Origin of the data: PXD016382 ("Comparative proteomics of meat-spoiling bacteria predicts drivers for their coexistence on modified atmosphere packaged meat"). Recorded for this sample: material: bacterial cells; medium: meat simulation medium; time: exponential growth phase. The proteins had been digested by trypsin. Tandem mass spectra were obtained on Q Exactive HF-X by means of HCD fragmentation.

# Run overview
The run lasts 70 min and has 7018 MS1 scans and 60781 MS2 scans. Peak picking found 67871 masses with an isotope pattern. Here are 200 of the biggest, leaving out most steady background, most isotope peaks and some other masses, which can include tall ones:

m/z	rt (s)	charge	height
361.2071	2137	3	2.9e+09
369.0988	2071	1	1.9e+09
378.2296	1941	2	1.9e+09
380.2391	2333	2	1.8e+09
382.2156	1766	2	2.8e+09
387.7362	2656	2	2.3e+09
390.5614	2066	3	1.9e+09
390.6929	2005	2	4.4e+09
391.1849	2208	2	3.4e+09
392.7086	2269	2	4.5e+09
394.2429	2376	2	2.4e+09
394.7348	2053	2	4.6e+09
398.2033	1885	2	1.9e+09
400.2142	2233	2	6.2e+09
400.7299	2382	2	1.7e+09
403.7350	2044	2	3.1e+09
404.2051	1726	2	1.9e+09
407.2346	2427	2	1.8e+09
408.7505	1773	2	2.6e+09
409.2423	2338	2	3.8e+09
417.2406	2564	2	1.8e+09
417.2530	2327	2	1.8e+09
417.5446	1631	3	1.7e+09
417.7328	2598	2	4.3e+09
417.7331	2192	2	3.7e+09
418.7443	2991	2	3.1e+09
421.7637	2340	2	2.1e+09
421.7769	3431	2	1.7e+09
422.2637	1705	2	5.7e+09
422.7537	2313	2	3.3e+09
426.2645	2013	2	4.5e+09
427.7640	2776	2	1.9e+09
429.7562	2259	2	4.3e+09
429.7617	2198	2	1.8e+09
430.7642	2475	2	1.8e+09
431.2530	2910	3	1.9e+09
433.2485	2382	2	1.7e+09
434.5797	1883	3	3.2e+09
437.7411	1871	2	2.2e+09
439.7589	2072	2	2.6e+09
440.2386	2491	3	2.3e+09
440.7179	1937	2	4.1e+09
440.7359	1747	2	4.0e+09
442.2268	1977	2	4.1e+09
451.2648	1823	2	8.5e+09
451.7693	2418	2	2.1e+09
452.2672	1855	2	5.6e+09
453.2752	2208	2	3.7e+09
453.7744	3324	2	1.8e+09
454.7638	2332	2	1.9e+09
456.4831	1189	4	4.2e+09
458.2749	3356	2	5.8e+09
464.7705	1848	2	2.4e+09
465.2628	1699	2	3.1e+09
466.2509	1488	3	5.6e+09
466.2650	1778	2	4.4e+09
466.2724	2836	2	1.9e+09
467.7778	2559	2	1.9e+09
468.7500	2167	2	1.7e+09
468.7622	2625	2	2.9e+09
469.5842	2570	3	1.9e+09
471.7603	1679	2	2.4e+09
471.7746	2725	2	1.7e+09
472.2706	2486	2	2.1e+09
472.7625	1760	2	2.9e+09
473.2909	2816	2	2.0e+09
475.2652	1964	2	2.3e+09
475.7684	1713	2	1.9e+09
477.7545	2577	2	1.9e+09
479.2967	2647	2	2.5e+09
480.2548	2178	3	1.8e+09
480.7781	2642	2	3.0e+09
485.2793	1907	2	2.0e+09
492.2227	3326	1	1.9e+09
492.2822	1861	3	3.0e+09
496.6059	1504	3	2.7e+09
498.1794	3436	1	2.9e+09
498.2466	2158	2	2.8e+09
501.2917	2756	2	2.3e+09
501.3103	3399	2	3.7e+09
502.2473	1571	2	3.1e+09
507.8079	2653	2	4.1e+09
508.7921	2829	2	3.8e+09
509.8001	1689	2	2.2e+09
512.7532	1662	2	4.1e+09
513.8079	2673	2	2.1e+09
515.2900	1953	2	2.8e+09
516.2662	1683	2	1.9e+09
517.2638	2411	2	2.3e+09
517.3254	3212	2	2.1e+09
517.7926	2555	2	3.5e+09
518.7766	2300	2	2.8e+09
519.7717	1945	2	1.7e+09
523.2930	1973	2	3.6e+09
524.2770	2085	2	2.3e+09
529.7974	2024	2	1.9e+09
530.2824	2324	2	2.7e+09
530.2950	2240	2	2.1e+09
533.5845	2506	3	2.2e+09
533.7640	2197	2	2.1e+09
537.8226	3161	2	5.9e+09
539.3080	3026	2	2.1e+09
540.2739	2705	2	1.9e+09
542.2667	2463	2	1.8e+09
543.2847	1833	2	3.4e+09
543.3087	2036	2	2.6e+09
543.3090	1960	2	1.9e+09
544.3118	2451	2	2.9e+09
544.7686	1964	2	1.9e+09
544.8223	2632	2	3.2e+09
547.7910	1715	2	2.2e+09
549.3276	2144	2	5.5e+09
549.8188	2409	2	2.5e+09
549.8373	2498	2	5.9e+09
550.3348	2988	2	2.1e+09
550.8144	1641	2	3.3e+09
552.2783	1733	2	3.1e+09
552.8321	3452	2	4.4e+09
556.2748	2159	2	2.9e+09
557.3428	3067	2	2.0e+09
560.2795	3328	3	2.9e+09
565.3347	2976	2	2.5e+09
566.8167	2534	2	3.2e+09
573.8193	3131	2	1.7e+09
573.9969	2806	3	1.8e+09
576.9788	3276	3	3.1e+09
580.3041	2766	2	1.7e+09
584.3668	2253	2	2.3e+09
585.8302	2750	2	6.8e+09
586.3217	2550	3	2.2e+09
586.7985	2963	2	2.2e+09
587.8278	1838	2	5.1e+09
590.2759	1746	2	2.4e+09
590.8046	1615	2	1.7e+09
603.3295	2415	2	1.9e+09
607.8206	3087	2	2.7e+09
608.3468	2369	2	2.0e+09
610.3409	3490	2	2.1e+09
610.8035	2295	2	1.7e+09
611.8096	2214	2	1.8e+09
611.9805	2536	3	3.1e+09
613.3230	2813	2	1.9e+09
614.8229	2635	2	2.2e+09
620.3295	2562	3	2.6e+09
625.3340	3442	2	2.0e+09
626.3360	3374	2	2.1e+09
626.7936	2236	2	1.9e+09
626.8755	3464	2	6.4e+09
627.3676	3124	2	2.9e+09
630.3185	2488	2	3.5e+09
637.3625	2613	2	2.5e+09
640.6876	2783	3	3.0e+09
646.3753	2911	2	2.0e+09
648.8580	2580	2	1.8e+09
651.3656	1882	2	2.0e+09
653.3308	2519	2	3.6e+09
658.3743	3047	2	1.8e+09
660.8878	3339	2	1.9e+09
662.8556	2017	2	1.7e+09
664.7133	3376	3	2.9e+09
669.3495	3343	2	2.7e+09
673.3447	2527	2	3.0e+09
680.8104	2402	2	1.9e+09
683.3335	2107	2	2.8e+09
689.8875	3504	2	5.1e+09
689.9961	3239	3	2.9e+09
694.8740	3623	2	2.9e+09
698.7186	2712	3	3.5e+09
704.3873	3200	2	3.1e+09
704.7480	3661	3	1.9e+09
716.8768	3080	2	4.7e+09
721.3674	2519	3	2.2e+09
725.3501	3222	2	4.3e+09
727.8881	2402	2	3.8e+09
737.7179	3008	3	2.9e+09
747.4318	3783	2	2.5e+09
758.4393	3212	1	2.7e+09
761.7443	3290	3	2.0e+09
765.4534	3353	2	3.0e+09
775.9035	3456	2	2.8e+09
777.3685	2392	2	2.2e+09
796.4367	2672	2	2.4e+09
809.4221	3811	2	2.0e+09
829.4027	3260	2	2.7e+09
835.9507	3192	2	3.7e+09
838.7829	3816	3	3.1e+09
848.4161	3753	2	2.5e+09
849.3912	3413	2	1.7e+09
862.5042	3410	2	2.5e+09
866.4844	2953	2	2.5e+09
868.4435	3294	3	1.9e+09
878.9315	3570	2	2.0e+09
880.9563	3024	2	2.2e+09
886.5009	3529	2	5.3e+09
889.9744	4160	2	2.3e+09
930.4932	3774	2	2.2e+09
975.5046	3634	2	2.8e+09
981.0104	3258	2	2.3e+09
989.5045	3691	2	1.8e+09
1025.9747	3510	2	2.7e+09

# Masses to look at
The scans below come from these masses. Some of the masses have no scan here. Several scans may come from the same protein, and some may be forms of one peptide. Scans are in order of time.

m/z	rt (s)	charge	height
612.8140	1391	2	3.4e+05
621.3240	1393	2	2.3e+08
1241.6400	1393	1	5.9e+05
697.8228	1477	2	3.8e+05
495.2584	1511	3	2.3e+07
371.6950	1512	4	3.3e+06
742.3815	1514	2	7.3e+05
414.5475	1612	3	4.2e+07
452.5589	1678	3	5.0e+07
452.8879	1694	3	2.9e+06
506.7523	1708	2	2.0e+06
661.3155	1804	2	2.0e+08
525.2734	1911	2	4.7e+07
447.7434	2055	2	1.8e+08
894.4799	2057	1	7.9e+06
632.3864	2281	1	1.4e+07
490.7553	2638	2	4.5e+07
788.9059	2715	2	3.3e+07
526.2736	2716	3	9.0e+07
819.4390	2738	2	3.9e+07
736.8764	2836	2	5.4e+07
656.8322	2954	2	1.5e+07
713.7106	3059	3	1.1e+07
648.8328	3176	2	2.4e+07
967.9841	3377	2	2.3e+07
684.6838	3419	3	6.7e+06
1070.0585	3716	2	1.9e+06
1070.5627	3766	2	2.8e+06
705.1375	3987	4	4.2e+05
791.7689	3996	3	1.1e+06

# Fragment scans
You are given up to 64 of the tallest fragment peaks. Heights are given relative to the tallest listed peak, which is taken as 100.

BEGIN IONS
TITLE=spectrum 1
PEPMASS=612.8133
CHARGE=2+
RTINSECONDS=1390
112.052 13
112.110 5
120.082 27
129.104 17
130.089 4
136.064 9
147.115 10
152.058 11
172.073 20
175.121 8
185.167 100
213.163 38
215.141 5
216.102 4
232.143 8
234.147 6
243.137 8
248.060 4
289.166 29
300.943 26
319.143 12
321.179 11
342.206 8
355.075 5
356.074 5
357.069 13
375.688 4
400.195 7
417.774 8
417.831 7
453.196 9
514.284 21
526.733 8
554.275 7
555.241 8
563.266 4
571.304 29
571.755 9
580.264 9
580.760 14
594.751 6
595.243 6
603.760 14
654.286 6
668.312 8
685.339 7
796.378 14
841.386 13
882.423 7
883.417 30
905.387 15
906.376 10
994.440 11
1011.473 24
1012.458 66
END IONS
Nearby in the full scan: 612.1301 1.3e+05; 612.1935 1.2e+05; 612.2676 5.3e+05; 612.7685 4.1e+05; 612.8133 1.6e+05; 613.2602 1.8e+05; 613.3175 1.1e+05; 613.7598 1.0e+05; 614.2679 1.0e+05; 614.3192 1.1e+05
Best hit: unknown

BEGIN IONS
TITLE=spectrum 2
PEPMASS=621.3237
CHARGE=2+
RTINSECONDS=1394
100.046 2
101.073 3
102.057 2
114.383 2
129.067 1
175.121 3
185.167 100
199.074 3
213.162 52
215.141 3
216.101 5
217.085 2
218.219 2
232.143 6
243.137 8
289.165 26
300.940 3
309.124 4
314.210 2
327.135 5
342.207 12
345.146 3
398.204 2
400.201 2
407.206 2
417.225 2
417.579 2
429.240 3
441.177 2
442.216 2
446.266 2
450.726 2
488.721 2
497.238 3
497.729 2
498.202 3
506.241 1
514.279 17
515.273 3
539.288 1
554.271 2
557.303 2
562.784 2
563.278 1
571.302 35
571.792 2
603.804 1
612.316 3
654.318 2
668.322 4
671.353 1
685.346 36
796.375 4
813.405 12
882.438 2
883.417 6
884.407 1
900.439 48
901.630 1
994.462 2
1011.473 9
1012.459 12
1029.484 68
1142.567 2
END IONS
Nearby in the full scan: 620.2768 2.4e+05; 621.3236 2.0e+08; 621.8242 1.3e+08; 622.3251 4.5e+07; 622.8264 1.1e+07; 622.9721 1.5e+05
Best hit: VIESQNGPQGGR
Posterior probability: 99%
Next best: none found
From: S-ribosylhomocysteine lyase (luxS, A0AB35G1I3)
Matched peaks: 101.073 (Imm-Q); 102.057 (Imm-E); 175.121 (y1); 185.167 (a2); 199.074 (internal ES-18); 213.162 (b2); 215.141 (internal IE-28); 216.101 (internal SQ); 217.085 (internal ES); 232.143 (y2); 243.137 (internal IE); 289.165 (y3); 314.210 (a3); 327.135 (internal ESQ-18); 342.207 (b3); 345.146 (internal ESQ); 400.201 (y4-17); 407.206 (y8(2+)); 417.225 (y4); 429.240 (b4); 450.726 (y9(2+)); 506.241 (y10-18(2+)); 514.279 (y5); 539.288 (b5-18); 554.271 (y6-17); 557.303 (b5); 562.784 (y11-18(2+)); 563.278 (y11-17(2+)); 571.302 (y6); 571.792 (y11(2+)); 612.316 (precursor-18(2+)); 654.318 (b6-17); 668.322 (y7-17); 685.346 (y7); 796.375 (y8-17); 813.405 (y8); 883.417 (y9-17); 900.439 (y9); 1011.473 (y10-18); 1012.459 (y10-17); 1029.484 (y10); 1142.567 (y11)

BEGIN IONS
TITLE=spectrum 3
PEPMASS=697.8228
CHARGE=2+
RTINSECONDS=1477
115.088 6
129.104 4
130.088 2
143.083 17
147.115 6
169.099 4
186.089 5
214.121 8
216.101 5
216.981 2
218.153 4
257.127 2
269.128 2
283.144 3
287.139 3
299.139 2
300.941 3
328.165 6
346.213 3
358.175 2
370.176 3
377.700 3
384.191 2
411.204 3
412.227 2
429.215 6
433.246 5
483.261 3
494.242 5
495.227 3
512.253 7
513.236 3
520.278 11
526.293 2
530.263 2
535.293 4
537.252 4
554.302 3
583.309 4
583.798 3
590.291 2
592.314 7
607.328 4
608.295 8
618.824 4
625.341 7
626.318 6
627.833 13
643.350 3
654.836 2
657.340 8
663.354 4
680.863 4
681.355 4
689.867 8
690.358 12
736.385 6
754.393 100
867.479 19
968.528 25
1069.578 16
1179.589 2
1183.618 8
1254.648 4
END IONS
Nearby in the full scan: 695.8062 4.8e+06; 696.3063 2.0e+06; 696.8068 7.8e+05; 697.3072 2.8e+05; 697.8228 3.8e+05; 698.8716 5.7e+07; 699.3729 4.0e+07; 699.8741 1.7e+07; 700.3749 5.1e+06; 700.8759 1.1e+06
Best hit: unassigned

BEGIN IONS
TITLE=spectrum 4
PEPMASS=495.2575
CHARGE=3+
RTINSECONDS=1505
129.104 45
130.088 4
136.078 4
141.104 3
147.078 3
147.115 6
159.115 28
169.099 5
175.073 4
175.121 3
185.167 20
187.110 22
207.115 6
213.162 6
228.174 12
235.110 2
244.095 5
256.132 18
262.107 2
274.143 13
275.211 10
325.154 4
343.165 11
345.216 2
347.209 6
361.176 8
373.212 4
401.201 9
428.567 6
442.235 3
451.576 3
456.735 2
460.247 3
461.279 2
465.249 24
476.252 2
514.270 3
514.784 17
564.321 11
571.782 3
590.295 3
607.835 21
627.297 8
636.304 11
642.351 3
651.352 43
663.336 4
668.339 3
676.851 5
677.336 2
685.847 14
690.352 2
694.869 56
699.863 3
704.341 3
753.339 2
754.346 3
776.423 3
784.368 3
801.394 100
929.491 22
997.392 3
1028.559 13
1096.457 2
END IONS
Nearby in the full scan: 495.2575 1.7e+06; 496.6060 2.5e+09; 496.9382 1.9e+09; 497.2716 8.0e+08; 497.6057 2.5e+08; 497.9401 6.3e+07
Best hit: IVEDNHLSDADKK
Posterior probability: 99%
Next best: none found
From: ABC transporter ATP-binding protein (KIJ07_03200, A0ABS7V236)
Matched peaks: 129.104 (y1-18); 130.088 (y1-17); 147.115 (y1); 185.167 (a2); 187.110 (y3-17(2+)); 213.162 (b2); 275.211 (y2); 373.212 (y3-17); 461.279 (y4); 514.270 (y9(2+)); 571.782 (y10(2+)); 627.297 (y11-18(2+)); 636.304 (y11(2+)); 663.336 (y6); 776.423 (y7)

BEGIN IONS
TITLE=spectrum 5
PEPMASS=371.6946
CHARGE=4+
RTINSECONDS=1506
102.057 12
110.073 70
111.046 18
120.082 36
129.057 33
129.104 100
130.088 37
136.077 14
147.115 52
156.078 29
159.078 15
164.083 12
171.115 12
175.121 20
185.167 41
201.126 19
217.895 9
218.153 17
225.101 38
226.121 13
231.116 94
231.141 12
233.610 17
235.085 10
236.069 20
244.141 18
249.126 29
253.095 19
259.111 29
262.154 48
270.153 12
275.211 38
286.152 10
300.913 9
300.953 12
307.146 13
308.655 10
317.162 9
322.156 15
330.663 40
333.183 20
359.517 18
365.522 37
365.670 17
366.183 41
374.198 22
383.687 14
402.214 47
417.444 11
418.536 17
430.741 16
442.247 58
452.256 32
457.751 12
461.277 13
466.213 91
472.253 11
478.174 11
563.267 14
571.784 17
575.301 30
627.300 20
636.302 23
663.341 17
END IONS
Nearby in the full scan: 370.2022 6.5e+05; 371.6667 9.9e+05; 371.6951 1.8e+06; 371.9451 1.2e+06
Same neutral mass as scan 4, in a different charge state and at about the same time. Recurring here: scan 4's y1, y2, y4, y6, y10(2+) and y11(2+).
Best hit: IVEDNHLSDADKK
Posterior probability: 99%
Next best: none found
From: ABC transporter ATP-binding protein (KIJ07_03200, A0ABS7V236)
Matched peaks: 102.057 (Imm-E); 110.073 (Imm-H); 129.104 (y1-18); 130.088 (y1-17); 147.115 (y1); 185.167 (a2); 231.141 (y4(2+)); 275.211 (y2); 402.214 (b7-18(2+)); 461.277 (y4); 563.267 (y10-17(2+)); 571.784 (y10(2+)); 627.300 (y11-18(2+)); 636.302 (y11(2+)); 663.341 (y6)

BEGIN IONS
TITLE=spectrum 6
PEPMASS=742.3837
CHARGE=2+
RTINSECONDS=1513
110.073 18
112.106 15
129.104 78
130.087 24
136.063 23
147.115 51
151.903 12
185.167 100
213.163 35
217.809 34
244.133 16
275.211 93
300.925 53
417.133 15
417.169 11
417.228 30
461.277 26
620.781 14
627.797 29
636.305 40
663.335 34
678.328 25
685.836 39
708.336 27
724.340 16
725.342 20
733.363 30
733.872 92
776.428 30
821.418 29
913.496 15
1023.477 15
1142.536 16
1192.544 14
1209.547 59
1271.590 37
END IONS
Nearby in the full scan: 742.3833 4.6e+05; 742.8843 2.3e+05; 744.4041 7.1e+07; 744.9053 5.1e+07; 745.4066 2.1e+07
Same neutral mass as scan 4, in a different charge state and at about the same time. Recurring here: that scan's b2, y1, y2, y4, y6, y7 and y11(2+).
Best hit: IVEDNHLSDADKK
Posterior probability: 99%
Next best: none found
From: ABC transporter ATP-binding protein (KIJ07_03200, A0ABS7V236)
Matched peaks: 110.073 (Imm-H); 129.104 (y1-18); 130.087 (y1-17); 147.115 (y1); 185.167 (a2); 213.163 (b2); 244.133 (internal DK); 275.211 (y2); 461.277 (y4); 627.797 (y11-17(2+)); 636.305 (y11(2+)); 663.335 (y6); 685.836 (y12(2+)); 708.336 (b6); 733.363 (precursor-18(2+)); 733.872 (precursor-17(2+)); 776.428 (y7); 821.418 (b7); 913.496 (y8); 1023.477 (b9); 1142.536 (y10); 1192.544 (b11-17); 1209.547 (b11); 1271.590 (y11)

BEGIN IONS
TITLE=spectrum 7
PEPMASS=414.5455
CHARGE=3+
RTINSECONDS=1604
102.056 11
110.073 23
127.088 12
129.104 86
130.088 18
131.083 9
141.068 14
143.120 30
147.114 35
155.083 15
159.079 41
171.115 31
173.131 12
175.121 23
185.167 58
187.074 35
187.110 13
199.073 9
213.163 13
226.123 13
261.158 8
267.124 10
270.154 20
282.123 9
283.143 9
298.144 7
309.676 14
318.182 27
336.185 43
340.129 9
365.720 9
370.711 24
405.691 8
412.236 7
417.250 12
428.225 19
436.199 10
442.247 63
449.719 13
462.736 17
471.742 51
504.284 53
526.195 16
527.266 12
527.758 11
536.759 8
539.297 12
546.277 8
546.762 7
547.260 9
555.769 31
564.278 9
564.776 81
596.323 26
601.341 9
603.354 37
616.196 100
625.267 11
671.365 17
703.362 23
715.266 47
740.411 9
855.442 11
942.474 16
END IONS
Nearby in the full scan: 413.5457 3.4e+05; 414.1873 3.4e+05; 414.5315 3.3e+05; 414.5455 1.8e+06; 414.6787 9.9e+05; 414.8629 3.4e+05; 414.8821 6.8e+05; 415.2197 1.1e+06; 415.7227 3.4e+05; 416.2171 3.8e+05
Best hit: no peptide assigned

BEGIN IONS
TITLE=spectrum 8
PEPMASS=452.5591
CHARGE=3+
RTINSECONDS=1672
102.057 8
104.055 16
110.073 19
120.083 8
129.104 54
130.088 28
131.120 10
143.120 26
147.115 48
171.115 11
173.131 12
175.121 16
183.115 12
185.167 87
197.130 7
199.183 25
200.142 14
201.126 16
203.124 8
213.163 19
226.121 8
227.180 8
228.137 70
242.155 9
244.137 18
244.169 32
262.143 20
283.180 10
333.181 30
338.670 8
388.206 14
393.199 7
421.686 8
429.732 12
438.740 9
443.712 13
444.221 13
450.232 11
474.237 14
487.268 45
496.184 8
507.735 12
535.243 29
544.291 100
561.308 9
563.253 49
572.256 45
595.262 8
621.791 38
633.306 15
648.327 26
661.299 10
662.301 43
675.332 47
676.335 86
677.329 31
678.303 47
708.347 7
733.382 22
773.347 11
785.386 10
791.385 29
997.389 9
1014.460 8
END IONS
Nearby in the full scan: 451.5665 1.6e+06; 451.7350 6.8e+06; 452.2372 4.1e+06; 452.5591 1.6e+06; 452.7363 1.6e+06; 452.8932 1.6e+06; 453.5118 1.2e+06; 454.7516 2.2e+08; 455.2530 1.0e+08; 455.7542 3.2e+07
Relative to scan 5, the neutral mass is about 128.09 Da lighter. Shared peaks include scan 5's y1. Moved by the same mass, divided by the ion's charge: that scan's y4 to 333.181 (y3 here), y6 to 535.243 (y5 here), y10(2+) to 507.735 (y9(2+) here), y11(2+) to 572.256 (y10(2+) here).
Best hit: IVEDNHLSDADK
Posterior probability: 99%
Next best: none found
From: ABC transporter ATP-binding protein (KIJ07_03200, A0ABS7V236)
Matched peaks: 102.057 (Imm-E); 110.073 (Imm-H); 129.104 (y1-18); 130.088 (y1-17); 147.115 (y1); 185.167 (a2); 213.163 (b2); 262.143 (y2); 333.181 (y3); 393.199 (y7(2+)); 496.184 (internal EDNH); 507.735 (y9(2+)); 535.243 (y5); 563.253 (y10-18(2+)); 572.256 (y10(2+)); 621.791 (y11(2+)); 648.327 (y6); 708.347 (b6); 785.386 (y7); 1014.460 (y9)

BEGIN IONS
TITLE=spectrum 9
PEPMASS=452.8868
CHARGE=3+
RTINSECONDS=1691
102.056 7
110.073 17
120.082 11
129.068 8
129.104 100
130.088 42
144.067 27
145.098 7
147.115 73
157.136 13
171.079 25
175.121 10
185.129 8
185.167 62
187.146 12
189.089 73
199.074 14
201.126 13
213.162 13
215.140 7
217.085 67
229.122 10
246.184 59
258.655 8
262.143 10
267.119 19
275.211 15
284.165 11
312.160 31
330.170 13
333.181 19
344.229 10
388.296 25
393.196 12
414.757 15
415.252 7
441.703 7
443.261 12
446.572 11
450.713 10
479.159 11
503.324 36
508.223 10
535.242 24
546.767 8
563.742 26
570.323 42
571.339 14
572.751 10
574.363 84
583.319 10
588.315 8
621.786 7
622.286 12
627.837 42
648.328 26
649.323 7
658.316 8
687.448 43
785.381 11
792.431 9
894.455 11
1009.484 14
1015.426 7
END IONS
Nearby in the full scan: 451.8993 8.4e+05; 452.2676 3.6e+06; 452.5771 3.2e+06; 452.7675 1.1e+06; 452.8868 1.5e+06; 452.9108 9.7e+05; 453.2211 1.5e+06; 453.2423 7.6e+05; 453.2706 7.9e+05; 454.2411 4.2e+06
Relative to scan 8, the neutral mass is about 0.98 Da heavier. Recurring here: that scan's b2, y1, y2, y3, y5, y6, y7 and y7(2+). Shifted by that mass, divided by the ion's charge: that scan's y9(2+) to 508.223, y10(2+) to 572.751, y11(2+) to 622.286.
Best hit: IVEDN[Deamidated]HLSDADK
Posterior probability: 99%
Next best: none found
From: ABC transporter ATP-binding protein (KIJ07_03200, A0ABS7V236)
Matched peaks: 102.056 (Imm-E); 110.073 (Imm-H); 129.104 (y1-18); 130.088 (y1-17); 147.115 (y1); 185.167 (a2); 213.162 (b2); 262.143 (y2); 333.181 (y3); 393.196 (y7(2+)); 441.703 (y8-18(2+)); 450.713 (y8(2+)); 508.223 (y9(2+)); 535.242 (y5); 563.742 (y10-18(2+)); 572.751 (y10(2+)); 622.286 (y11(2+)); 648.328 (y6); 785.381 (y7)

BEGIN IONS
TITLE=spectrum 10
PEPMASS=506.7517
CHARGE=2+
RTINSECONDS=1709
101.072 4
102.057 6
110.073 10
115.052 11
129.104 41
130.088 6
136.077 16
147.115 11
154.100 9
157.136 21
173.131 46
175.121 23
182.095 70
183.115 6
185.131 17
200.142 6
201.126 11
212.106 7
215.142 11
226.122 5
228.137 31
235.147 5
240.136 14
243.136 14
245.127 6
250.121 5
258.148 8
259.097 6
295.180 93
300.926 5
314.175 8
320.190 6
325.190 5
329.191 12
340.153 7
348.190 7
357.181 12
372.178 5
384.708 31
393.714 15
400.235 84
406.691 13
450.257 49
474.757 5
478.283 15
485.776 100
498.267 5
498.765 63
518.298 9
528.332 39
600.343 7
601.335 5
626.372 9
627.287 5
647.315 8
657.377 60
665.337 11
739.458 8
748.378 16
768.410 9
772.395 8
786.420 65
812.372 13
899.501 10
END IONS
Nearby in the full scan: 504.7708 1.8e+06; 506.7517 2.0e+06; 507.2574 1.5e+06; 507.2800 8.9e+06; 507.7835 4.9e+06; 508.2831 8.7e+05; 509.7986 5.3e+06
Best hit: SLM[Oxidation]M[Oxidation]GLSNK
Posterior probability: 90%
Next best: none found
From: ABC transporter ATP-binding protein (KIJ07_03200, A0ABS7V236)
Matched peaks: 129.104 (y1-18); 130.088 (y1-17); 147.115 (y1); 173.131 (a2); 183.115 (b2-18); 201.126 (b2); 348.190 (y3); 406.691 (y7(2+)); 518.298 (y5); 601.335 (y6-64); 665.337 (y6); 748.378 (y7-64); 812.372 (y7)

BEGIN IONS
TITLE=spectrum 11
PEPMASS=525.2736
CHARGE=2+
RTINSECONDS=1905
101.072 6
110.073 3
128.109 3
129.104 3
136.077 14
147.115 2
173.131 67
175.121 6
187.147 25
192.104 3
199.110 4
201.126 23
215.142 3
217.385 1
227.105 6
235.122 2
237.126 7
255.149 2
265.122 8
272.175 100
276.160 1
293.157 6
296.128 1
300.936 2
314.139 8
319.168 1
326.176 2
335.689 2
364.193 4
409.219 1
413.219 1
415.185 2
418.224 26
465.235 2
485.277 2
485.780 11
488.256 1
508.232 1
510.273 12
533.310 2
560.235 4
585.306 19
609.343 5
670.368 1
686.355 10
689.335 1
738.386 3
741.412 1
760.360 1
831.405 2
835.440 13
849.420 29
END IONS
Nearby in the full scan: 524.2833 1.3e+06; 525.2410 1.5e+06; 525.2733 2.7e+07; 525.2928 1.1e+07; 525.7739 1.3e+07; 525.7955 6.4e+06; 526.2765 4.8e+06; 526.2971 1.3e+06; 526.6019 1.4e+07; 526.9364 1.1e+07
Best hit: TVYTPTDPR
Posterior probability: 99%
Next best: none found
From: ABC transporter ATP-binding protein (KIJ07_03200, A0ABS7V236)
Matched peaks: 136.077 (Imm-Y); 173.131 (a2); 175.121 (y1); 199.110 (internal TP); 201.126 (b2); 237.126 (internal YT-28); 255.149 (y2-17); 265.122 (internal YT); 272.175 (y2); 293.157 (y5(2+)); 296.128 (internal PTD-18); 314.139 (internal PTD); 364.193 (b3); 415.185 (internal TPTD); 465.235 (b4); 488.256 (y4); 585.306 (y5); 686.355 (y6); 760.360 (b7-18); 831.405 (y7-18); 849.420 (y7)
Probably co-isolated: TIPEVPHEK, charge 2, m/z 525.29; its peaks: 147.115 (y1); 215.142 (b2); 276.160 (y2); 413.219 (y3); 510.273 (y4); 609.343 (y5); 738.386 (y6); 835.440 (y7)

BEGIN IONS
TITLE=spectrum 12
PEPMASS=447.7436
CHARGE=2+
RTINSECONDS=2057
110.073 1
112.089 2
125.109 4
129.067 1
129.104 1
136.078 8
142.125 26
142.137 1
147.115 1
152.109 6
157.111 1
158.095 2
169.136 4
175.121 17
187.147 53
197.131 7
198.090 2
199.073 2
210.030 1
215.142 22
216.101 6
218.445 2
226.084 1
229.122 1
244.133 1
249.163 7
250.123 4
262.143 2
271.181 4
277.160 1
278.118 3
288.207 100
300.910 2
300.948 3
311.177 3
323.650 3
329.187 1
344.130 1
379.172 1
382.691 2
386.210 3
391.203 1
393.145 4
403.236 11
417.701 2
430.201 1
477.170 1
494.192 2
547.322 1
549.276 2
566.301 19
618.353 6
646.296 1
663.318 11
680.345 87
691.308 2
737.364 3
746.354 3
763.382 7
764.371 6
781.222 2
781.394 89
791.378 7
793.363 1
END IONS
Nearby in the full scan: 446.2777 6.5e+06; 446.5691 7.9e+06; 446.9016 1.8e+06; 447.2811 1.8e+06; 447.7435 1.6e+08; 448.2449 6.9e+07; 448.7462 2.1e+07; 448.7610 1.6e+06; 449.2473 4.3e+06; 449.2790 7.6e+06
Best hit: ITNYDLR
Posterior probability: 99%
Next best: none found
From: S-ribosylhomocysteine lyase (luxS, A0AB35G1I3)
Matched peaks: 112.089 (Imm-R-17); 136.078 (Imm-Y); 157.111 (y1-18); 158.095 (y1-17); 175.121 (y1); 187.147 (a2); 197.131 (b2-18); 198.090 (internal TN-18); 215.142 (b2); 216.101 (internal TN); 229.122 (internal DL); 250.123 (internal NY-28); 271.181 (y2-17); 278.118 (internal NY); 288.207 (y2); 311.177 (b3-18); 329.187 (b3); 382.691 (y6-17(2+)); 386.210 (y3-17); 391.203 (y6(2+)); 393.145 (internal NYD); 403.236 (y3); 494.192 (internal TNYD); 549.276 (y4-17); 566.301 (y4); 663.318 (y5-17); 680.345 (y5); 763.382 (y6-18); 764.371 (y6-17); 781.394 (y6)

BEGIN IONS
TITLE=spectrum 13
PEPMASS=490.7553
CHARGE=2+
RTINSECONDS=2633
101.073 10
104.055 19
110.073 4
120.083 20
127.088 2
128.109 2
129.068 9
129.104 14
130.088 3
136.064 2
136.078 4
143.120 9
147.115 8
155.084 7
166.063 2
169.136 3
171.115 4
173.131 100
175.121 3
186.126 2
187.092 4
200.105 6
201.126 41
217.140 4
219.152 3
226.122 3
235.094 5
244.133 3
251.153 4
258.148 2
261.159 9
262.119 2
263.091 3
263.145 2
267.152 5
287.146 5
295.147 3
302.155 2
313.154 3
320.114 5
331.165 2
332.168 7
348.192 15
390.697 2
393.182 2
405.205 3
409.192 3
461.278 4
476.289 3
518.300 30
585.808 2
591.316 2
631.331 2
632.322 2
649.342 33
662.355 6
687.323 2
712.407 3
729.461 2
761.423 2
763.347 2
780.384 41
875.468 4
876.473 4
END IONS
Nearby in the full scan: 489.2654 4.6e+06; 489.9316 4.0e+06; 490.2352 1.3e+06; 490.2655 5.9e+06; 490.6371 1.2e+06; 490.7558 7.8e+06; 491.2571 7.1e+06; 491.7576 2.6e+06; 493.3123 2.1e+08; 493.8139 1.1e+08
Relative to scan 10, the neutral mass is about 31.99 Da lighter. Shared peaks include that scan's b2, y1, y3 and y5. Moved by the same mass, divided by the ion's charge: that scan's y7 to 780.384, y7(2+) to 390.697.
Best hit: SLMMGLSNK
Posterior probability: 99%
Next best: none found
From: ABC transporter ATP-binding protein (KIJ07_03200, A0ABS7V236)
Matched peaks: 104.055 (Imm-M); 129.104 (y1-18); 130.088 (y1-17); 143.120 (internal GL-28); 147.115 (y1); 171.115 (internal GL); 173.131 (a2); 201.126 (b2); 235.094 (internal MM-28); 244.133 (y2-17); 258.148 (internal GLS); 261.159 (y2); 263.091 (internal MM); 302.155 (internal MGL); 320.114 (internal MMG); 331.165 (y3-17); 332.168 (b3); 348.192 (y3); 390.697 (y7(2+)); 461.278 (y4); 518.300 (y5); 631.331 (y6-18); 649.342 (y6); 780.384 (y7)

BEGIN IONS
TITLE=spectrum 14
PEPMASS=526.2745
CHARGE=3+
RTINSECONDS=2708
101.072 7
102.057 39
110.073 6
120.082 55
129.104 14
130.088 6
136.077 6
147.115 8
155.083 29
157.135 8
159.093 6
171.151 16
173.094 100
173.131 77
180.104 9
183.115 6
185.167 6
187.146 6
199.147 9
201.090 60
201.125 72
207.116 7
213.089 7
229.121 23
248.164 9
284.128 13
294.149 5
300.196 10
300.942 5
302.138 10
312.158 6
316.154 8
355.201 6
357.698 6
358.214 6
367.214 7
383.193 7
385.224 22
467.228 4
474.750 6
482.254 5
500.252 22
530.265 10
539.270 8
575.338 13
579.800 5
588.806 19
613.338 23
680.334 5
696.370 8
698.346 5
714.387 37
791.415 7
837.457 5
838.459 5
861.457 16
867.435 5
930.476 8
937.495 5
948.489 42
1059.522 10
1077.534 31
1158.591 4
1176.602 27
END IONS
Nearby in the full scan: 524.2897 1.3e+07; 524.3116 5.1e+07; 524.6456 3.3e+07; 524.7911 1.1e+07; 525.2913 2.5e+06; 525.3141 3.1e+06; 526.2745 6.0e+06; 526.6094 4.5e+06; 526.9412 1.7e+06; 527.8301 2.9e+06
Best hit: AETVVESFTLDHTK
Posterior probability: 99%
Next best: none found
From: S-ribosylhomocysteine lyase (luxS, A0AB35G1I3)
Matched peaks: 102.057 (Imm-E); 110.073 (Imm-H); 120.082 (Imm-F); 129.104 (y1-18); 130.088 (y1-17); 147.115 (y1); 171.151 (internal VV-28); 173.094 (a2); 173.131 (internal TV-28); 183.115 (internal TV-18); 199.147 (internal VV); 201.090 (b2); 201.125 (internal TV); 229.121 (internal VE); 248.164 (y2); 284.128 (b3-18); 300.196 (internal TVV); 302.138 (b3); 316.154 (internal VES); 357.698 (y6(2+)); 367.214 (y3-18); 385.224 (y3); 467.228 (internal TLDH); 474.750 (y8(2+)); 500.252 (y4); 530.265 (y9-18(2+)); 539.270 (y9(2+)); 579.800 (y10-18(2+)); 588.806 (y10(2+)); 613.338 (y5); 696.370 (y6-18); 698.346 (b7-18); 714.387 (y6); 861.457 (y7); 930.476 (y8-18); 948.489 (y8); 1059.522 (y9-18); 1077.534 (y9); 1158.591 (y10-18); 1176.602 (y10)

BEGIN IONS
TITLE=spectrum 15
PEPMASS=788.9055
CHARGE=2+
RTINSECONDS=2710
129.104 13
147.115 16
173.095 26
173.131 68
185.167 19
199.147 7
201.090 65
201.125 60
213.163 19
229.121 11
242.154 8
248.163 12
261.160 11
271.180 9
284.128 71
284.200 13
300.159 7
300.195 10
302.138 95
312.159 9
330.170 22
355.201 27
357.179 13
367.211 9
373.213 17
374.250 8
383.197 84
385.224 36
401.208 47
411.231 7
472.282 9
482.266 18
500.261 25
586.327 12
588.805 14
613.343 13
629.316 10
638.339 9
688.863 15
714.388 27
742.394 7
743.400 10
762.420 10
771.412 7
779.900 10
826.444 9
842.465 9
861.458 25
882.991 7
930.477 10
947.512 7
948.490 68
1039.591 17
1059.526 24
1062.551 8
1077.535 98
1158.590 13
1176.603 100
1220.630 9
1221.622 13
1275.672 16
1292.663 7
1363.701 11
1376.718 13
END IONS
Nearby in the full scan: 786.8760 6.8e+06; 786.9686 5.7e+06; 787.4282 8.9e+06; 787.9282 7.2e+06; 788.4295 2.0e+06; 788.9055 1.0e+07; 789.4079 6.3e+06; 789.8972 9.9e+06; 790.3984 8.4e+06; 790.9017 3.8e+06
Same neutral mass as scan 14, in a different charge state and at about the same time. Shared peaks include scan 14's y3, y5, y6, y7, y8, y9, y10 and y10(2+).
Best hit: AETVVESFTLDHTK
Posterior probability: 99%
Next best: none found
From: S-ribosylhomocysteine lyase (luxS, A0AB35G1I3)
Matched peaks: 129.104 (y1-18); 147.115 (y1); 173.095 (a2); 173.131 (internal TV-28); 199.147 (internal VV); 201.090 (b2); 201.125 (internal TV); 229.121 (internal VE); 248.163 (y2); 284.128 (b3-18); 300.195 (internal TVV); 302.138 (b3); 312.159 (internal ETV-18); 330.170 (internal ETV); 367.211 (y3-18); 373.213 (a4); 383.197 (b4-18); 385.224 (y3); 401.208 (b4); 482.266 (b5-18); 588.805 (y10(2+)); 613.343 (y5); 629.316 (b6); 638.339 (y11(2+)); 688.863 (y12(2+)); 714.388 (y6); 779.900 (precursor-18(2+)); 861.458 (y7); 930.477 (y8-18); 948.490 (y8); 1059.526 (y9-18); 1077.535 (y9); 1158.590 (y10-18); 1176.603 (y10); 1275.672 (y11); 1376.718 (y12)

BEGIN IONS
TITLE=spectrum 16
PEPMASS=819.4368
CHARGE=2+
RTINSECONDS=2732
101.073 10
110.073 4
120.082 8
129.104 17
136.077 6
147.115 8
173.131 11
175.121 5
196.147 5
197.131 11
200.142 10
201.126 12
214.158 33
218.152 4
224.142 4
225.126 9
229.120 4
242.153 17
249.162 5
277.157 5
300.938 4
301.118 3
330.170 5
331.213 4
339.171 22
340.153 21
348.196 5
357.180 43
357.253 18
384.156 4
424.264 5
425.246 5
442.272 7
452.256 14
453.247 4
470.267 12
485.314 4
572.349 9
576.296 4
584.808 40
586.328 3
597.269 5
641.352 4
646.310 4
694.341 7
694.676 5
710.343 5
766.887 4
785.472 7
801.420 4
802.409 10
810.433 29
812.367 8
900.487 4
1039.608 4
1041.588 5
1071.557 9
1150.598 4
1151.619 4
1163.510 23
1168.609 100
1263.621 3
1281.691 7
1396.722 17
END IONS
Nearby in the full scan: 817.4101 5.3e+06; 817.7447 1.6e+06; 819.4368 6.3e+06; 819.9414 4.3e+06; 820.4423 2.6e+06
Best hit: QIDLPGNDNVSGAPLK
Posterior probability: 99%
Next best: none found
From: ABC transporter ATP-binding protein (KIJ07_03200, A0ABS7V236)
Matched peaks: 101.073 (a1); 129.104 (y1-18); 147.115 (y1); 201.126 (internal ID-28); 214.158 (a2); 224.142 (b2-18); 225.126 (b2-17); 229.120 (internal ID); 242.153 (b2); 339.171 (b3-18); 340.153 (b3-17); 357.180 (b3); 357.253 (y3); 384.156 (internal PGND); 442.272 (a4); 452.256 (b4-18); 470.267 (b4); 485.314 (y5); 572.349 (y6); 576.296 (y12-17(2+)); 584.808 (y12(2+)); 597.269 (internal PGNDNV); 641.352 (y13(2+)); 810.433 (precursor-18(2+)); 900.487 (y9); 1071.557 (y11); 1150.598 (y12-18); 1168.609 (y12); 1263.621 (b13-18); 1281.691 (y13); 1396.722 (y14)

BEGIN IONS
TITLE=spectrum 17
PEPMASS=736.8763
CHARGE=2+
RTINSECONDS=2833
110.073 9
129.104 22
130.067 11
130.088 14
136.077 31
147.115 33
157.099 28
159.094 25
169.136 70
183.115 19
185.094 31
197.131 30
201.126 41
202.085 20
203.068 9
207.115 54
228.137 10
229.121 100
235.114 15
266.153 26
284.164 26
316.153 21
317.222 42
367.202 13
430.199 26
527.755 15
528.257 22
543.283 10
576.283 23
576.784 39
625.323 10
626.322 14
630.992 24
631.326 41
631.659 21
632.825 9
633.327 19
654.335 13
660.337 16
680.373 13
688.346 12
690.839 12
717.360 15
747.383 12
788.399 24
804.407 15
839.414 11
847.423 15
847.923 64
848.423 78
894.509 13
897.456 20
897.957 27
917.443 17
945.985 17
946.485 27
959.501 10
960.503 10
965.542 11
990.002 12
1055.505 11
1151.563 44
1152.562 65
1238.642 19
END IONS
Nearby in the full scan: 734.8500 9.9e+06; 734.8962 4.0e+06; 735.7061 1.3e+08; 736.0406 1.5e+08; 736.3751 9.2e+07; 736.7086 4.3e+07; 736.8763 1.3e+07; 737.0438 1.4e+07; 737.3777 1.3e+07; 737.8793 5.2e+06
Best hit: AYGDTATILQEYK
Posterior probability: 90%
Next best: none found
From: ABC transporter ATP-binding protein (KIJ07_03200, A0ABS7V236)
Matched peaks: 129.104 (y1-18); 130.088 (y1-17); 136.077 (Imm-Y); 147.115 (y1); 207.115 (a2); 680.373 (y5); 894.509 (y7); 965.542 (y8); 1238.642 (y11)

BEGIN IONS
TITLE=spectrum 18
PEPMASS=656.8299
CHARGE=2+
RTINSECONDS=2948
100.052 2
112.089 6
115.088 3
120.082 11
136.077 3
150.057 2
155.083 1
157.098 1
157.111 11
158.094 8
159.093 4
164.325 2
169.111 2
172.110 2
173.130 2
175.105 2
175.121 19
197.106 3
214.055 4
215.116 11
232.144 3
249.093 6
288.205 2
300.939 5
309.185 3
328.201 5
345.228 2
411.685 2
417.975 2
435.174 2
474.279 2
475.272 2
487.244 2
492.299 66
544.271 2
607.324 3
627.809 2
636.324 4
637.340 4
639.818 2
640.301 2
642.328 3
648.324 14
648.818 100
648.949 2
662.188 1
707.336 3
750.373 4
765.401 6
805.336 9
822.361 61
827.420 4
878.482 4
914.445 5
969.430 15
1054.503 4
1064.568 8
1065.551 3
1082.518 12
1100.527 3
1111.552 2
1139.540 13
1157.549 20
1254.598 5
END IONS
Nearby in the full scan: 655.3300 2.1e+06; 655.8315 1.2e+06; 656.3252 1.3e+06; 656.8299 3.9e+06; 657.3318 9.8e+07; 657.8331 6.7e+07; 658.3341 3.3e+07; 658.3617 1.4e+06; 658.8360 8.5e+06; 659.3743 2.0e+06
Best hit: TM[Oxidation]WIQYGELR
Posterior probability: 98%
Next best: none found
From: ABC transporter ATP-binding protein (KIJ07_03200, A0ABS7V236)
Matched peaks: 112.089 (Imm-R-17); 136.077 (Imm-Y); 157.111 (y1-18); 158.094 (y1-17); 159.093 (Imm-W); 175.121 (y1); 249.093 (b2); 288.205 (y2); 435.174 (b3); 474.279 (y4); 637.340 (y5); 648.324 (precursor-17(2+)); 765.401 (y6); 822.361 (b6-17); 878.482 (y7); 1064.568 (y8)
Probably co-isolated: RGWSGYDFLGR, charge 2, m/z 657.33; its peaks: 232.144 (y2); 345.228 (y3); 487.244 (b4); 492.299 (y4); 544.271 (b5); 607.324 (y5); 707.336 (b6); 827.420 (y7); 914.445 (y8); 969.430 (b8); 1082.518 (b9); 1100.527 (y9); 1139.540 (b10); 1157.549 (y10)

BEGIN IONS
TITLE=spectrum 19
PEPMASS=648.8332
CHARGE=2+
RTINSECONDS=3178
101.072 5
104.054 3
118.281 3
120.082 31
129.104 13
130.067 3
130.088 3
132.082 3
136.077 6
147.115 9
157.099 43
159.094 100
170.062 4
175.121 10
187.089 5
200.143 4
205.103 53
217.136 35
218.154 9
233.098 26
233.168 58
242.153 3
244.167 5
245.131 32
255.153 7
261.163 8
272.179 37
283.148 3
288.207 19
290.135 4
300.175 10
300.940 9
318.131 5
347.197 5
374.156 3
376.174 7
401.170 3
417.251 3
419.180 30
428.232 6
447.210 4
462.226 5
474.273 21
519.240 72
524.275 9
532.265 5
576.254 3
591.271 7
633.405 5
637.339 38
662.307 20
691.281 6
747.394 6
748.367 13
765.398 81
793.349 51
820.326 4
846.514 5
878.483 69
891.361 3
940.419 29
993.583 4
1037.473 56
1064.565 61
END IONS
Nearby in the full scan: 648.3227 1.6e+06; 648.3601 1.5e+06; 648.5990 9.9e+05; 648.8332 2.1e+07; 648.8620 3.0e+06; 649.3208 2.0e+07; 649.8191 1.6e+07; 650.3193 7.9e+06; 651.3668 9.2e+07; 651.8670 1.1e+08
Compared with scan 18, this peptide measures about 15.99 Da lighter. Shared peaks include scan 18's y1, y2, y4, y5, y6, y7 and y8. Moved by the same mass: that scan's b2 to 233.098, b3 to 419.180.
Best hit: TMWIQYGELR
Posterior probability: 99%
Next best: none found
From: ABC transporter ATP-binding protein (KIJ07_03200, A0ABS7V236)
Matched peaks: 101.072 (Imm-Q); 104.054 (Imm-M); 136.077 (Imm-Y); 159.094 (Imm-W); 175.121 (y1); 205.103 (a2); 233.098 (b2); 242.153 (internal IQ); 272.179 (internal WI-28); 288.207 (y2); 290.135 (internal MW-28); 300.175 (internal WI); 318.131 (internal MW); 401.170 (b3-18); 417.251 (y3); 419.180 (b3); 428.232 (internal WIQ); 474.273 (y4); 524.275 (y8-17(2+)); 532.265 (b4); 637.339 (y5); 747.394 (y6-18); 748.367 (y6-17); 765.398 (y6); 878.483 (y7); 1064.565 (y8)

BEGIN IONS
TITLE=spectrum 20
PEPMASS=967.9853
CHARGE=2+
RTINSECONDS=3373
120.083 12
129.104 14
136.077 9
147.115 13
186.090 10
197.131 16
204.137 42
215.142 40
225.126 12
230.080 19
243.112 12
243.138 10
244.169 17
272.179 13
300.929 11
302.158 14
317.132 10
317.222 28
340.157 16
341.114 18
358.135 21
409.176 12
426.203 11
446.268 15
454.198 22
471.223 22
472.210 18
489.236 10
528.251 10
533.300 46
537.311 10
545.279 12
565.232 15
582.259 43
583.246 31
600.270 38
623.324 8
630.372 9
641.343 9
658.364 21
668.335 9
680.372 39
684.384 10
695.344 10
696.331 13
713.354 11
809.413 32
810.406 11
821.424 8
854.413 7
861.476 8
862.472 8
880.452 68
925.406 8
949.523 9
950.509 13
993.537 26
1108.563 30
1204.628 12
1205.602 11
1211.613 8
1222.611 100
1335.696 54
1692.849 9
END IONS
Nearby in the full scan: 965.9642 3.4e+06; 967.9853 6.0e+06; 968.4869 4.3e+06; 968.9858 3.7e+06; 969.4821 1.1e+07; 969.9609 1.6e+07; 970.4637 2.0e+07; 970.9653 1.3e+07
Best hit: EIDNQINDIAEFSELGK
Posterior probability: 99%
Next best: none found
From: ABC transporter ATP-binding protein (KIJ07_03200, A0ABS7V236)
Matched peaks: 120.083 (Imm-F); 129.104 (y1-18); 147.115 (y1); 204.137 (y2); 215.142 (a2); 225.126 (b2-18); 230.080 (internal DN); 243.112 (internal NQ); 243.138 (b2); 317.222 (y3); 340.157 (b3-18); 446.268 (y4); 454.198 (b4-18); 471.223 (internal IDNQ); 472.210 (b4); 533.300 (y5); 582.259 (b5-18); 583.246 (b5-17); 600.270 (b5); 680.372 (y6); 695.344 (b6-18); 696.331 (b6-17); 713.354 (b6); 809.413 (y7); 880.452 (y8); 925.406 (b8-17); 993.537 (y9); 1108.563 (y10); 1222.611 (y11); 1335.696 (y12)

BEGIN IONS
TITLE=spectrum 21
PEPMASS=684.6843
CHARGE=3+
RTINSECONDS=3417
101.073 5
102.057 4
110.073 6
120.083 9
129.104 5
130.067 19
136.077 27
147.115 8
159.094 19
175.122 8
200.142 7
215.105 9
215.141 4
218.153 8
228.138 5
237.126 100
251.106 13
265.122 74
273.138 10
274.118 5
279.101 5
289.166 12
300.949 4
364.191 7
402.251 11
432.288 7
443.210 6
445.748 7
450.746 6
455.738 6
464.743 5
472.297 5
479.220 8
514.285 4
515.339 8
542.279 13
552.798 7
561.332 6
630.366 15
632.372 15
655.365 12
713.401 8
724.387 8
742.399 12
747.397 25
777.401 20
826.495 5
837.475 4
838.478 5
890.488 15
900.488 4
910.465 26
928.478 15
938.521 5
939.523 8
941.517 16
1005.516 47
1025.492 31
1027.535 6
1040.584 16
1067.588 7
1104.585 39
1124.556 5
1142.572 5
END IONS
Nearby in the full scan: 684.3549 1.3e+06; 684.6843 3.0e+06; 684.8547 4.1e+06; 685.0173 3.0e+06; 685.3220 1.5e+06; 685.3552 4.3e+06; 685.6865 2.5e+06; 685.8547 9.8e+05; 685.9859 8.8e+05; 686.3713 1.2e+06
Best hit: TGFHVISWVDYDAETLAK
Posterior probability: 99%
Next best: none found
From: S-ribosylhomocysteine lyase (luxS, A0AB35G1I3)
Matched peaks: 102.057 (Imm-E); 110.073 (Imm-H); 120.083 (Imm-F); 129.104 (y1-18); 136.077 (Imm-Y); 147.115 (y1); 159.094 (Imm-W); 200.142 (y2-18); 218.153 (y2); 432.288 (y4); 443.210 (b4); 455.738 (y8(2+)); 464.743 (b8(2+)); 514.285 (a5); 542.279 (b5); 561.332 (y5); 632.372 (y6); 655.365 (b6); 724.387 (b7-18); 742.399 (b7); 747.397 (y7); 900.488 (a8); 910.465 (y8); 928.478 (b8); 1025.492 (y9); 1124.556 (y10); 1142.572 (b10)
Probably co-isolated: TYVDLM[Oxidation]DLLNR, charge 2, m/z 684.85; its peaks: 175.122 (y1); 265.122 (b2); 289.166 (y2); 364.191 (b3); 402.251 (y3); 479.220 (b4); 515.339 (y4); 630.366 (y5); 777.401 (y6); 890.488 (y7); 1005.516 (y8); 1104.585 (y9)

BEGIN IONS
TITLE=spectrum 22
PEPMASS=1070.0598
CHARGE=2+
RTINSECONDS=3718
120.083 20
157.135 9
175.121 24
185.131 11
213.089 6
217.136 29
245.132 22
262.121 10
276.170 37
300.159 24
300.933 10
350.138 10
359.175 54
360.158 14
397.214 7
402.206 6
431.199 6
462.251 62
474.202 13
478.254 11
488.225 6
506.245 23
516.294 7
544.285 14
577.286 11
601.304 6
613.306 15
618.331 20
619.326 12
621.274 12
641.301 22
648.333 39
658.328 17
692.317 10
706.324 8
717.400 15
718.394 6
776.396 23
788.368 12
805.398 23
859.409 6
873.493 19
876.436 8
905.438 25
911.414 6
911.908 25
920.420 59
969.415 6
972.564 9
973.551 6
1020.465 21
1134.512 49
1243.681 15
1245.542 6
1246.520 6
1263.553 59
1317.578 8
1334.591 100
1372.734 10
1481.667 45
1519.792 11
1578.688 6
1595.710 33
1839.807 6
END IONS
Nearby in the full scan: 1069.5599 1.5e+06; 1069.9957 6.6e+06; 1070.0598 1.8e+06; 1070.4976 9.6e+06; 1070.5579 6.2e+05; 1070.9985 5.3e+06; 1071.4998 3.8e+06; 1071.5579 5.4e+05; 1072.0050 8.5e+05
Best hit: GISFDVFEGDVVGVVGVNGSGK via the M+1 peak
Posterior probability: 90%
Next best: none found
From: ABC transporter ATP-binding protein (KIJ07_03200, A0ABS7V236)
Matched peaks: 120.083 (Imm-F); 544.285 (y6-17); 601.304 (b6-18); 618.331 (y7); 717.400 (y8); 873.493 (y10); 972.564 (y11); 1243.681 (y14); 1372.734 (y15); 1519.792 (y16)

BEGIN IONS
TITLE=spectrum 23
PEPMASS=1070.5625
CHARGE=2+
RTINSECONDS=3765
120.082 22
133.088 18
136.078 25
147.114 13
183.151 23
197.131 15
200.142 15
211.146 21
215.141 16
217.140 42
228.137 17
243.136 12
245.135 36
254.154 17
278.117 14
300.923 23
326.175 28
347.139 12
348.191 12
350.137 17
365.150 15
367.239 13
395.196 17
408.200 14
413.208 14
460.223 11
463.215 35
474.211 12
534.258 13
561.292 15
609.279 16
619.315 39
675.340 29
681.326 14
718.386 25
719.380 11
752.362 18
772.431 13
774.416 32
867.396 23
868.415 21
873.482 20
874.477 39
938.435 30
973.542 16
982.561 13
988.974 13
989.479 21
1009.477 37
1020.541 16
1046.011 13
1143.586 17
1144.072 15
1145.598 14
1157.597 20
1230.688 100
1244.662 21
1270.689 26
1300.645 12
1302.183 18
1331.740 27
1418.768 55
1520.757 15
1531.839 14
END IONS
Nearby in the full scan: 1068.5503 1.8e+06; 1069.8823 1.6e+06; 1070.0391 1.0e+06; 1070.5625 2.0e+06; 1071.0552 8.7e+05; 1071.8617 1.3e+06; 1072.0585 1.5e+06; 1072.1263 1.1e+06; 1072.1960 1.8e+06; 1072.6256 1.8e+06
Best hit: GISFDVFEGDVVGVVGVN[Deamidated]GSGK via the M+1 peak
Posterior probability: 30%
Next best: none of these - 70%
From: ABC transporter ATP-binding protein (KIJ07_03200, A0ABS7V236), if the peptide is right
Matched peaks: 120.082 (Imm-F); 147.114 (y1); 348.191 (y4); 463.215 (y5); 619.315 (b6); 718.386 (y8); 874.477 (y10); 973.542 (y11); 1244.662 (y14)

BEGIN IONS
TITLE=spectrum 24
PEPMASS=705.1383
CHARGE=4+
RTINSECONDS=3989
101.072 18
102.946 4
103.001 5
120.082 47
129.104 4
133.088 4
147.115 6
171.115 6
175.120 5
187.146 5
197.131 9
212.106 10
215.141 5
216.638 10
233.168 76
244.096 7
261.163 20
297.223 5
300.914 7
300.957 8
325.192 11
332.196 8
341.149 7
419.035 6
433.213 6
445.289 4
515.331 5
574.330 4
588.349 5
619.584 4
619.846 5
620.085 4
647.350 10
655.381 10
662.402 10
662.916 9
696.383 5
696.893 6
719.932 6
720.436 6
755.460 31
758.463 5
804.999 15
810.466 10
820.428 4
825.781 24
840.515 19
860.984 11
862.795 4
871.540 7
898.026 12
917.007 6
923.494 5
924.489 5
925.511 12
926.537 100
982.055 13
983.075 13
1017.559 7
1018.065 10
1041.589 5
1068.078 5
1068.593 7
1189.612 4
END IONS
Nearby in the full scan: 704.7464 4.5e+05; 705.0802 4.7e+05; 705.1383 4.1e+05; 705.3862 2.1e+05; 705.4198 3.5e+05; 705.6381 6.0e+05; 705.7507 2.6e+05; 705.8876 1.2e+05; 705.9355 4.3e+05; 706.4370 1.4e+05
Best hit: LTQPNETAIETGGLHTLEHLFAGLVR
Posterior probability: 99%
Next best: none found
From: S-ribosylhomocysteine lyase (luxS, A0AB35G1I3)
Matched peaks: 101.072 (Imm-Q); 120.082 (Imm-F); 175.120 (y1); 187.146 (a2); 197.131 (b2-18); 215.141 (b2); 325.192 (b3-18); 332.196 (internal LFA); 341.149 (internal PNE); 515.331 (y5); 574.330 (y16(3+)); 619.584 (y23(4+)); 619.846 (y11-17(2+)); 662.402 (y6); 696.893 (y12(2+)); 758.463 (y7-17); 810.466 (y15(2+)); 825.781 (y23(3+)); 860.984 (y16(2+)); 917.007 (y17-17(2+)); 925.511 (y17(2+)); 982.055 (y18(2+)); 1017.559 (y19(2+)); 1018.065 (y19(2+)+i); 1041.589 (y9); 1068.078 (y20(2+)); 1189.612 (y22(2+))

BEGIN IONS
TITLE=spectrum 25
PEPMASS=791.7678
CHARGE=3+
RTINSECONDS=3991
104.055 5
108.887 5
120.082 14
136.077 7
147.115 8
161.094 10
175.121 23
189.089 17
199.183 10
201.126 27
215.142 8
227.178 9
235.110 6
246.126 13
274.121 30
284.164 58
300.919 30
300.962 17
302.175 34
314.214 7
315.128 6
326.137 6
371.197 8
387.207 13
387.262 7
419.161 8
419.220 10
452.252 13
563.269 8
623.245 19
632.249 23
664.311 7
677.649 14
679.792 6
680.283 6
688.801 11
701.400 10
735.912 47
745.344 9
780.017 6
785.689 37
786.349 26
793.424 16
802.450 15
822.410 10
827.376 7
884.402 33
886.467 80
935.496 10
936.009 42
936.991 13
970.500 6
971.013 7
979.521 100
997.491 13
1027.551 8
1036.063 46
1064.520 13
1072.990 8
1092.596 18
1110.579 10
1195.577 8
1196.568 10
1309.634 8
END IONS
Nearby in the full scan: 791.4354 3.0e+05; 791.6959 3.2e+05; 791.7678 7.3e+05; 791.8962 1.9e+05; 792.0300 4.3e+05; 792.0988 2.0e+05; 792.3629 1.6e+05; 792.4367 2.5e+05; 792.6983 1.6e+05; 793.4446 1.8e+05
Best hit: TSLLSVWDGLRDNLTGLENIR via the M+1 peak
Posterior probability: 99%
Next best: none found
From: ABC transporter ATP-binding protein (KIJ07_03200, A0ABS7V236)
Matched peaks: 161.094 (a2); 175.121 (y1); 189.089 (b2); 199.183 (internal LL-28); 201.126 (internal SL); 215.142 (internal LT); 227.178 (internal LL); 284.164 (b3-18); 302.175 (b3); 701.400 (y6); 735.912 (y13(2+)); 793.424 (y14(2+)); 802.450 (y7); 886.467 (y15(2+)); 936.009 (y16(2+)); 970.500 (y17-18(2+)); 971.013 (y17-17(2+)); 979.521 (y17(2+)); 1027.551 (y18-17(2+)); 1036.063 (y18(2+)); 1092.596 (y19(2+))

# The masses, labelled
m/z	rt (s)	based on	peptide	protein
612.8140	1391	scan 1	unlabelled	-
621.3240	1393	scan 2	VIESQNGPQGGR	luxS
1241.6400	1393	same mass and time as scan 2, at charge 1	VIESQNGPQGGR	luxS
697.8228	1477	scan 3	unlabelled	-
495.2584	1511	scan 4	IVEDNHLSDADKK	ABC transporter ATP-binding protein (A0ABS7V236)
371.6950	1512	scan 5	IVEDNHLSDADKK	ABC transporter ATP-binding protein (A0ABS7V236)
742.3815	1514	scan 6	IVEDNHLSDADKK	ABC transporter ATP-binding protein (A0ABS7V236)
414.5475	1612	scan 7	unlabelled	-
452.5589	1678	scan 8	IVEDNHLSDADK	ABC transporter ATP-binding protein (A0ABS7V236)
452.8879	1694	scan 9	IVEDN[Deamidated]HLSDADK	ABC transporter ATP-binding protein (A0ABS7V236)
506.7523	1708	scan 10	SLM[Oxidation]M[Oxidation]GLSNK	ABC transporter ATP-binding protein (A0ABS7V236)
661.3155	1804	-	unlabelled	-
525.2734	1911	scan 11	TVYTPTDPR	ABC transporter ATP-binding protein (A0ABS7V236)
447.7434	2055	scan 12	ITNYDLR	luxS
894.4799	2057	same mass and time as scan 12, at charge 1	ITNYDLR	luxS
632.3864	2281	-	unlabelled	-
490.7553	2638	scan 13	SLMMGLSNK	ABC transporter ATP-binding protein (A0ABS7V236)
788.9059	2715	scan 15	AETVVESFTLDHTK	luxS
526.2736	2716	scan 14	AETVVESFTLDHTK	luxS
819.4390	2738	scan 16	QIDLPGNDNVSGAPLK	ABC transporter ATP-binding protein (A0ABS7V236)
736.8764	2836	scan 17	AYGDTATILQEYK	ABC transporter ATP-binding protein (A0ABS7V236)
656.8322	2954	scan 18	TM[Oxidation]WIQYGELR	ABC transporter ATP-binding protein (A0ABS7V236)
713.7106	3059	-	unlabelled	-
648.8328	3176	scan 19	TMWIQYGELR	ABC transporter ATP-binding protein (A0ABS7V236)
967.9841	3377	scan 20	EIDNQINDIAEFSELGK	ABC transporter ATP-binding protein (A0ABS7V236)
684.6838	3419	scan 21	TGFHVISWVDYDAETLAK	luxS
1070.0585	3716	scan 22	GISFDVFEGDVVGVVGVNGSGK via the M+1 peak	ABC transporter ATP-binding protein (A0ABS7V236)
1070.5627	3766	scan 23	GISFDVFEGDVVGVVGVN[Deamidated]GSGK via the M+1 peak (only a guess)	ABC transporter ATP-binding protein (A0ABS7V236), if the peptide is right
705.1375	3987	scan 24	LTQPNETAIETGGLHTLEHLFAGLVR	luxS
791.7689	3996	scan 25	TSLLSVWDGLRDNLTGLENIR via the M+1 peak	ABC transporter ATP-binding protein (A0ABS7V236)

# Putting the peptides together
- Scans 2, 12, 14, 15, 21 and 24: 5 peptides of S-ribosylhomocysteine lyase (luxS, A0AB35G1I3). These scans cover residues 2-15, 23-67 and 83-100 of its 158 residues.
- Scans 4, 5, 6, 8, 9, 10, 11, 13, 16, 17, 18, 19, 20, 22 and 25: 10 peptides of ABC transporter ATP-binding protein (KIJ07_03200, A0ABS7V236). These scans cover residues 8-16, 30-45, 84-105, 129-149, 152-177, 255-277 and 314-326 of its 365 residues. Scan 23 may belong here too.